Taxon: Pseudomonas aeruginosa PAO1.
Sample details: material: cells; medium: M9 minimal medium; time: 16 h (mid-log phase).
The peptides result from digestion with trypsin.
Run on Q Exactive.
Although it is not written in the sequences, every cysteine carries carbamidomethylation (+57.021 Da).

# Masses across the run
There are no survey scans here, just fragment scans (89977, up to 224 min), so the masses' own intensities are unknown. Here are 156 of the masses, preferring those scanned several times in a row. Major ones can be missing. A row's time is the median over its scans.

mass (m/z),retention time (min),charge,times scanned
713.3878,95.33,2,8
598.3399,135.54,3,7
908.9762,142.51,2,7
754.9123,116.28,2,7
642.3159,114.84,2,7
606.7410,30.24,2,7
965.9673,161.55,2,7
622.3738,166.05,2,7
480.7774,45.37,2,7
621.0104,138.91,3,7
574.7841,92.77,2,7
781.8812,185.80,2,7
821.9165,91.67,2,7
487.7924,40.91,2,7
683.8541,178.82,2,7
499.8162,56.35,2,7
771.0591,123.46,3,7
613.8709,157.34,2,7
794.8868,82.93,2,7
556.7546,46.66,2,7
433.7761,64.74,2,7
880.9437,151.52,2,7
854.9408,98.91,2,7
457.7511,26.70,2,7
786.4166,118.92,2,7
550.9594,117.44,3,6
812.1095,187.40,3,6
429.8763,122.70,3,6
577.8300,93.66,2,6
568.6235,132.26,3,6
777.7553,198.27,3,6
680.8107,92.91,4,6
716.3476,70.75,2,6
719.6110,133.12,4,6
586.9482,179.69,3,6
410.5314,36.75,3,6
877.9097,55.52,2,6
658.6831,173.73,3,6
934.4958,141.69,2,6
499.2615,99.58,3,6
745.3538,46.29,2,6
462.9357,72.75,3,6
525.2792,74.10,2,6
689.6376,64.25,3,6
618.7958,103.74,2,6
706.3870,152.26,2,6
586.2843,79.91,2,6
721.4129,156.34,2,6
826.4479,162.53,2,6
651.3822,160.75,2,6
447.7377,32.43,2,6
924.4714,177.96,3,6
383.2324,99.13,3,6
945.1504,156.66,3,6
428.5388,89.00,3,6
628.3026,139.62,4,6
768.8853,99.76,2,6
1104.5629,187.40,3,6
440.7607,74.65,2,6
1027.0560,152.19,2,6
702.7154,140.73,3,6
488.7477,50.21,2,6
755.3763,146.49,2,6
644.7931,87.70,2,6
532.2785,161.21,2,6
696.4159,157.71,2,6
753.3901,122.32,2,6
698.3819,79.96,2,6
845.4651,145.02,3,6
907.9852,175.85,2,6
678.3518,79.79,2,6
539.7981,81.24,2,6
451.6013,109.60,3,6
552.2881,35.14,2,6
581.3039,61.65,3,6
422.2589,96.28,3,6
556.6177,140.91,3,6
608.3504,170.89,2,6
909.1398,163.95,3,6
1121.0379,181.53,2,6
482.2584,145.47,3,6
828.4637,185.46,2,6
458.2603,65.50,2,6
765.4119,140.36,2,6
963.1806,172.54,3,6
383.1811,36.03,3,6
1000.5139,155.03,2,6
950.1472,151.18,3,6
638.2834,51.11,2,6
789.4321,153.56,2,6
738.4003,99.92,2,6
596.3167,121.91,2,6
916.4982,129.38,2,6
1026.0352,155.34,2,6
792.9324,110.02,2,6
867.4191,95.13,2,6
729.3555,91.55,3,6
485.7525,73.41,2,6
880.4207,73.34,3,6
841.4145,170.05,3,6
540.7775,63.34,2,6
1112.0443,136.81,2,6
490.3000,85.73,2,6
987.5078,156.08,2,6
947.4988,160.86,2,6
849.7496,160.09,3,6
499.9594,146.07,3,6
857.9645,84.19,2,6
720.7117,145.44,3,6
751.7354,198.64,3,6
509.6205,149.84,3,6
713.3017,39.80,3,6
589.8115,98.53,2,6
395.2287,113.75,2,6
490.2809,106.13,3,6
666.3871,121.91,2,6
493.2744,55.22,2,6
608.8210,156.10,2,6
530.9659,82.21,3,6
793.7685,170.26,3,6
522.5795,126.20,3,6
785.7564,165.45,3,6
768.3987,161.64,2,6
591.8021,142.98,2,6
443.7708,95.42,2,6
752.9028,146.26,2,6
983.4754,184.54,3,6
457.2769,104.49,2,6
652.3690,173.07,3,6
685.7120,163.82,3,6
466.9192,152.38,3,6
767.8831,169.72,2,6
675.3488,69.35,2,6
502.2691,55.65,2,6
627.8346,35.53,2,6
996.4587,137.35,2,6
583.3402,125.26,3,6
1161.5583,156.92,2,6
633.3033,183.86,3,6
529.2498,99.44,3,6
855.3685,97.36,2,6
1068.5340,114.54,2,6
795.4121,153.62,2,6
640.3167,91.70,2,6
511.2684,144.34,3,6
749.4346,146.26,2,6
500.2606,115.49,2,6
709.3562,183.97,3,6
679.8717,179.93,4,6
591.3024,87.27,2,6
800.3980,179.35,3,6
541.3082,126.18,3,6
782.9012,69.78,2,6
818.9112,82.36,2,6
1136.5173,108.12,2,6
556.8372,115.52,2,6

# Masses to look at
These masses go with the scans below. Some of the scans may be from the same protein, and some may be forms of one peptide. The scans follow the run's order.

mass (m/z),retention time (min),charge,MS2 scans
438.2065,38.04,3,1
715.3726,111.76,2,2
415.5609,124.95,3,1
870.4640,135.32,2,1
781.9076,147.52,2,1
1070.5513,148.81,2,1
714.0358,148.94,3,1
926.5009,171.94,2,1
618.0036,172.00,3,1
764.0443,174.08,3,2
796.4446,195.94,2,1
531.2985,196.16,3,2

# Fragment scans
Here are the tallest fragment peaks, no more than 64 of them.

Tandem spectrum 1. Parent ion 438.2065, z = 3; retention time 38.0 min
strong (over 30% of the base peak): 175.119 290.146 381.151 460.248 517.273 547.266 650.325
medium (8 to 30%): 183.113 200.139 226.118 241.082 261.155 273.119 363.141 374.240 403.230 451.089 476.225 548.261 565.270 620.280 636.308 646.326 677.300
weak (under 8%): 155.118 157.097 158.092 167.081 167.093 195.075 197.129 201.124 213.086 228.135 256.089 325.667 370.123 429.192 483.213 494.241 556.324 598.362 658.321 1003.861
Peak identities:
* 175.119 = y1 +R
* 290.146 = y2 +D
* 403.230 = y3 +I
* 460.248 = y4 +G
* 517.273 = y5 +G
* 677.300 = y6 +C
* 381.151 = b3 +ENH
* 494.241 = b4 +I
* 565.270 = b5 +A
* 636.308 = b6 +A
* 158.092 = y1-NH3
* 273.119 = y2-NH3
* 363.141 = b3-H2O
* 476.225 = b4-H2O
* 547.266 = b5-H2O
* 228.135 = internal GGI
Hits:
- ENHIAACGGIDR: 99%

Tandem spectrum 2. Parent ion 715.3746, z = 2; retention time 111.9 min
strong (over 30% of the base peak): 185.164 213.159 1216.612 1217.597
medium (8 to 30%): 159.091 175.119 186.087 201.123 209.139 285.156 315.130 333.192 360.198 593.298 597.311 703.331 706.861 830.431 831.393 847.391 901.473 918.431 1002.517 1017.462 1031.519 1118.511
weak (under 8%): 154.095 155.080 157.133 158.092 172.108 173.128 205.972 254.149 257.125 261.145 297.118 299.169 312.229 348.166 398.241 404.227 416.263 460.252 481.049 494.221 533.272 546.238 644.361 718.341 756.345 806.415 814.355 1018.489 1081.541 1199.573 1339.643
Peak identities:
* 175.119 = y1 +R
* 360.198 = y3 +GQ
* 703.331 = y6 +VED
* 831.393 = y7 +Q
* 1017.462 = y8 +W
* 1118.511 = y9 +T
* 1217.597 = y10 +V
* 213.159 = b2 +VL
* 312.229 = b3 +V
* 158.092 = y1-NH3
* 814.355 = y7-NH3
* 1199.573 = y10-H2O
* 185.164 = a2
* 706.861 = p-NH3^2+
* 173.128 = internal VT-CO
* 186.087 = internal GQ
* 201.123 = internal VT
* 159.091 = imm(W)
Hits:
- VLVTWQVEDGQR: 99%
Another precursor seems to contribute: QADLTAADLDAAVR (2+, m/z 715.37): b3 315.130, y4 416.263, y8 830.431, y9 901.473, y10 1002.517

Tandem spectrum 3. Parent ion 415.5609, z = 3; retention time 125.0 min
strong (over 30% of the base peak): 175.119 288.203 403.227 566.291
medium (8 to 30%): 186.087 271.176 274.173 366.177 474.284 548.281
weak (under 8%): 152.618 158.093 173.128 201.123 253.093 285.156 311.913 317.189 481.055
Peak identities:
* 175.119 = y1 +R
* 288.203 = y2 +L
* 403.227 = y3 +D
* 366.177 = b3 +LDH
* 566.291 = b5 +LS
* 158.093 = y1-NH3
* 271.176 = y2-NH3
* 548.281 = b5-H2O
* 201.123 = a2
* 253.093 = internal DH
Hits:
- LDHLSLYDLR: 99%

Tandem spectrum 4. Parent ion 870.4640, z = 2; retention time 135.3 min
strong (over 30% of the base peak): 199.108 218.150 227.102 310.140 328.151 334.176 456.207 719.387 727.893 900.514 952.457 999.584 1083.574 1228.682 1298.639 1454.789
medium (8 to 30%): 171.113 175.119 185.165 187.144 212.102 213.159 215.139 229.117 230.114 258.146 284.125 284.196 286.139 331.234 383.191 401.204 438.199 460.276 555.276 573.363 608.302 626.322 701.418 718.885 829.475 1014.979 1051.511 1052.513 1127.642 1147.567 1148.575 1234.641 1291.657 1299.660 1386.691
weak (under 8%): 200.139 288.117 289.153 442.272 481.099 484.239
Peak identities:
* 218.150 = y2 +AK
* 331.234 = y3 +L
* 460.276 = y4 +E
* 573.363 = y5 +L
* 701.418 = y6 +Q
* 829.475 = y7 +Q
* 900.514 = y8 +A
* 999.584 = y9 +V
* 1127.642 = y10 +Q
* 1228.682 = y11 +T
* 1454.789 = y13 +PE
* 727.893 = y13^2+
* 286.139 = b3 +DGL
* 383.191 = b4 +P
* 200.139 = y2-H2O
* 442.272 = y4-H2O
* 718.885 = y13-H2O^2+
* 719.387 = y13-NH3^2+
* 258.146 = a3
* 171.113 = internal GL
* 199.108 = internal PE-CO
* 212.102 = internal TQ-H2O
* 227.102 = internal PE
* 230.114 = internal TQ
* 310.140 = internal PET-H2O
* 328.151 = internal PET
* 456.207 = internal PETQ
* 555.276 = internal PETQV
Hits:
- DGLPETQVAQQLELAK: 99%

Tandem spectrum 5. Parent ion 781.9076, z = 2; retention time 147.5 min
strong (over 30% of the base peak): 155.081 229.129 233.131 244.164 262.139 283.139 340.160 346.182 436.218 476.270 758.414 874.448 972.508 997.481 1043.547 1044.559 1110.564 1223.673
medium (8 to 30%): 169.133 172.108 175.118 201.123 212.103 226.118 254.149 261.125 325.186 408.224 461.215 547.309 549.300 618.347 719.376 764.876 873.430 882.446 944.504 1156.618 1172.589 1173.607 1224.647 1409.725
Peak identities:
* 262.139 = y2 +DK
* 476.270 = y4 +TL
* 547.309 = y5 +A
* 618.347 = y6 +A
* 882.446 = y8 +YT
* 997.481 = y9 +D
* 1110.564 = y10 +I
* 155.081 = b2 +GP
* 212.103 = b3 +G
* 340.160 = b4 +Q
* 436.218 = b5-NH3
* 549.300 = b6-NH3
* 283.139 = internal PGQ
Hits:
- GPGQLIDYTAATLDK: 99%
Another precursor seems to contribute: M[Oxidation]LQEAVDALLDNGR (2+, m/z 780.89): y1 175.118, b2 261.125, y3 346.182, y7 758.414, y9 972.508, y10 1043.547, y11 1172.589

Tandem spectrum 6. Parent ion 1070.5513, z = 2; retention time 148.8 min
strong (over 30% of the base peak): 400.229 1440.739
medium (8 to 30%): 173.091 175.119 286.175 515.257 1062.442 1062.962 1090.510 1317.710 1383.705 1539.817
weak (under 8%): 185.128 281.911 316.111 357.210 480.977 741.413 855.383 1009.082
Peak identities:
* 175.119 = y1 +R
* 400.229 = y3 +PQ
* 515.257 = y4 +D
* 741.413 = y6 +LI
* 1383.705 = y13
* 1440.739 = y14 +G
* 1539.817 = y15 +V
* 173.091 = b2 +TA
* 286.175 = b3 +L
* 357.210 = b4 +A
* 185.128 = internal AL
* 316.111 = internal AED
Hits:
- TALAEDVGGGDLTAQLIDPQR: 99%

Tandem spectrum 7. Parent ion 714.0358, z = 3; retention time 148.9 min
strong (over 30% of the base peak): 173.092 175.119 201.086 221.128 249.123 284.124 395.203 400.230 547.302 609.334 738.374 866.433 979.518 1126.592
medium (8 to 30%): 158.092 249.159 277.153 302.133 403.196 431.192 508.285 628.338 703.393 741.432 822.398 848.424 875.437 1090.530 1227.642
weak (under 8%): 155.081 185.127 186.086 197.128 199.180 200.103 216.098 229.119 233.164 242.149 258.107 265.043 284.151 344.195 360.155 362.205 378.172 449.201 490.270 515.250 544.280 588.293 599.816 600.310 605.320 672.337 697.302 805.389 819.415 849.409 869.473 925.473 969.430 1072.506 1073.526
Same neutral mass as scan 6, at another charge and at about the same time. The peaks in common include that scan's b2, y1, y3 and y4.
Peak identities:
* 175.119 = y1 +R
* 400.230 = y3 +PQ
* 515.250 = y4 +D
* 628.338 = y5 +I
* 869.473 = y7 +QL
* 173.092 = b2 +TA
* 158.092 = y1-NH3
* 249.123 = y4-H2O^2+
* 819.415 = y16-NH3^2+
* 155.081 = b2-H2O
Hits:
- TALAEDVGGGDLTAQLIDPQR: 90%
Another precursor seems to contribute: AETFLQETIGYR (2+, m/z 714.36): b2 201.086, b3 302.133, y3 395.203, b4 449.201, y4 508.285, y5 609.334, y6 738.374, y7 866.433, y8 979.518, y9 1126.592

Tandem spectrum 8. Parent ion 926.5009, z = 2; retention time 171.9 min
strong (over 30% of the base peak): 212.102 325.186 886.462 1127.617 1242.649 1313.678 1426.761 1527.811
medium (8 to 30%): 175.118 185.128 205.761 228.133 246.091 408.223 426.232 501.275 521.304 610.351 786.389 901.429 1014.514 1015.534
Peak identities:
* 175.118 = y1 +R
* 886.462 = y8
* 1014.514 = y9 +Q
* 1127.617 = y10 +L
* 1242.649 = y11 +D
* 1313.678 = y12 +A
* 1426.761 = y13 +L
* 1527.811 = y14 +T
* 212.102 = b2 +PN
* 325.186 = b3 +L
* 426.232 = b4 +T
* 610.351 = b6 +LA
* 408.223 = b4-H2O
* 521.304 = b5-H2O
* 185.128 = internal LA
* 228.133 = internal NL
Hits:
- PNLTLADLQGEIQANVR: 99%

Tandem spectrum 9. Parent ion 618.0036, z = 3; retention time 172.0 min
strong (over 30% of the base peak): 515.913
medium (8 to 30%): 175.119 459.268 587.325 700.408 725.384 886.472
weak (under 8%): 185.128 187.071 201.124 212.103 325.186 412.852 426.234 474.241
The same neutral mass as scan 8, at another charge and at about the same time. The peaks in common include scan 8's b2, b3, b4, y1 and y8.
Peak identities:
* 175.119 = y1 +R
* 459.268 = y4 +ANV
* 587.325 = y5 +Q
* 700.408 = y6 +I
* 886.472 = y8 +GE
* 212.103 = b2 +PN
* 325.186 = b3 +L
* 426.234 = b4 +T
* 725.384 = b7 +LAD
* 185.128 = internal LA
* 187.071 = internal AD
Hits:
- PNLTLADLQGEIQANVR: 99%

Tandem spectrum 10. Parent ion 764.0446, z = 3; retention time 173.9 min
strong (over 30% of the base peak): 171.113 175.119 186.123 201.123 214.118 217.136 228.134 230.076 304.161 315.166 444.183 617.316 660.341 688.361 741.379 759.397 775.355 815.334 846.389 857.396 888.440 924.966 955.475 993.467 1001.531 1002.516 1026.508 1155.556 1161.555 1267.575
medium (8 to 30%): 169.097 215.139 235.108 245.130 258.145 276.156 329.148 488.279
Peak identities:
* 175.119 = y1 +R
* 304.161 = y2 +E
* 660.341 = y5 +QLD
* 775.355 = y6 +D
* 846.389 = y7 +A
* 993.467 = y8 +F
* 1161.555 = y10 +PA
* 214.118 = b2 +NV
* 186.123 = a2
* 228.134 = internal GLG
Hits:
- NVIGLGVAGTDMPAFADQLDER picked at isotope +1: 90%

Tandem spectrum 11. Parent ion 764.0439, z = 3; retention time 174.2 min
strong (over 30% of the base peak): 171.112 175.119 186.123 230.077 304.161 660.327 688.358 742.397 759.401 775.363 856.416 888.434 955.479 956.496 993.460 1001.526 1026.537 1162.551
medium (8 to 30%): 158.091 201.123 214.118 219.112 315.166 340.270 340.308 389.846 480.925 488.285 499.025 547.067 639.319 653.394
Peak identities:
* 175.119 = y1 +R
* 304.161 = y2 +E
* 660.327 = y5 +QLD
* 775.363 = y6 +D
* 993.460 = y8 +FA
* 214.118 = b2 +NV
* 653.394 = b7
* 158.091 = y1-NH3
* 186.123 = a2
Hits:
- NVIGLGVAGTDMPAFADQLDER picked at isotope +1: 90%

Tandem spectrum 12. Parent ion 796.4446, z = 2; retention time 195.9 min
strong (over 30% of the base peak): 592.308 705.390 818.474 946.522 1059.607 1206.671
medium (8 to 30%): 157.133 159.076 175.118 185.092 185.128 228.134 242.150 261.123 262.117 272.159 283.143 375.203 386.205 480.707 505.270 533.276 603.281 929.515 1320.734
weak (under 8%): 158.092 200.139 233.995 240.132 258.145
Peak identities:
* 175.118 = y1 +R
* 505.270 = y5
* 592.308 = y6 +S
* 705.390 = y7 +L
* 818.474 = y8 +L
* 946.522 = y9 +Q
* 1059.607 = y10 +L
* 1206.671 = y11 +F
* 1320.734 = y12 +N
* 159.076 = b2 +SA
* 272.159 = b3 +L
* 386.205 = b4 +N
* 533.276 = b5 +F
* 158.092 = y1-NH3
* 929.515 = y9-NH3
* 157.133 = internal AL-CO
* 185.128 = internal AL
* 200.139 = internal LN-CO
* 228.134 = internal LN
* 240.132 = internal LSG-H2O
* 242.150 = internal LQ
* 258.145 = internal LSG
* 262.117 = internal NF
* 375.203 = internal LNF
Hits:
- SALNFLQLLSGTATR: 99%

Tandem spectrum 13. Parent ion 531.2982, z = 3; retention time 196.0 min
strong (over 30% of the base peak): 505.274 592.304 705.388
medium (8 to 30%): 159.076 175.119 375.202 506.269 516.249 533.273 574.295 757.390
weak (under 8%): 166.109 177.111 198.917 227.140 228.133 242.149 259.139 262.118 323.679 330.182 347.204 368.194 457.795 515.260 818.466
Same neutral mass as scan 12, in a different charge state and at about the same time. Shared peaks include that scan's b2, b5, y1, y5, y6, y7 and y8.
Peak identities:
* 175.119 = y1 +R
* 347.204 = y3 +AT
* 505.274 = y5 +GT
* 592.304 = y6 +S
* 705.388 = y7 +L
* 818.466 = y8 +L
* 159.076 = b2 +SA
* 533.273 = b5 +LNF
* 259.139 = y2-NH3
* 574.295 = y6-H2O
* 368.194 = b4-H2O
* 515.260 = b5-H2O
* 516.249 = b5-NH3
* 757.390 = b7-NH3
* 228.133 = internal LN
* 242.149 = internal LQ
* 262.118 = internal NF
* 375.202 = internal LNF
Hits:
- SALNFLQLLSGTATR: 99%

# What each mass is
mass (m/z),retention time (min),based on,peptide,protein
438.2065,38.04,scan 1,ENHIAACGGIDR,nadC
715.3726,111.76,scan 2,VLVTWQVEDGQR,nadC
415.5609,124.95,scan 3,LDHLSLYDLR,Cytochrome c domain-containing protein (Q9HTU6)
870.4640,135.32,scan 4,DGLPETQVAQQLELAK,Cytochrome c domain-containing protein (Q9HTU6)
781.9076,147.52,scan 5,GPGQLIDYTAATLDK,Cytochrome c domain-containing protein (Q9HTU6)
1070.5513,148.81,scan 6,TALAEDVGGGDLTAQLIDPQR,nadC
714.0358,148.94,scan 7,TALAEDVGGGDLTAQLIDPQR,nadC
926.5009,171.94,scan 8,PNLTLADLQGEIQANVR,nadC
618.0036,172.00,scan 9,PNLTLADLQGEIQANVR,nadC
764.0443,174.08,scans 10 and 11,NVIGLGVAGTDMPAFADQLDER picked at isotope +1,Cytochrome c domain-containing protein (Q9HTU6)
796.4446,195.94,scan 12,SALNFLQLLSGTATR,nadC
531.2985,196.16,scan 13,SALNFLQLLSGTATR,nadC

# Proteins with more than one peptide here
- Scans 1, 2, 6, 7, 8, 9, 12 and 13: 5 peptides of Nicotinate-nucleotide pyrophosphorylase [carboxylating] (nadC, P30819). These scans cover residues 2-39, 70-81, 104-118 and 171-182 of its 282 residues.
- Scans 3, 4, 5, 10 and 11: 4 peptides of Cytochrome c domain-containing protein (PA5248, Q9HTU6). These scans cover residues 173-204, 267-281 and 337-352 of its 633 residues.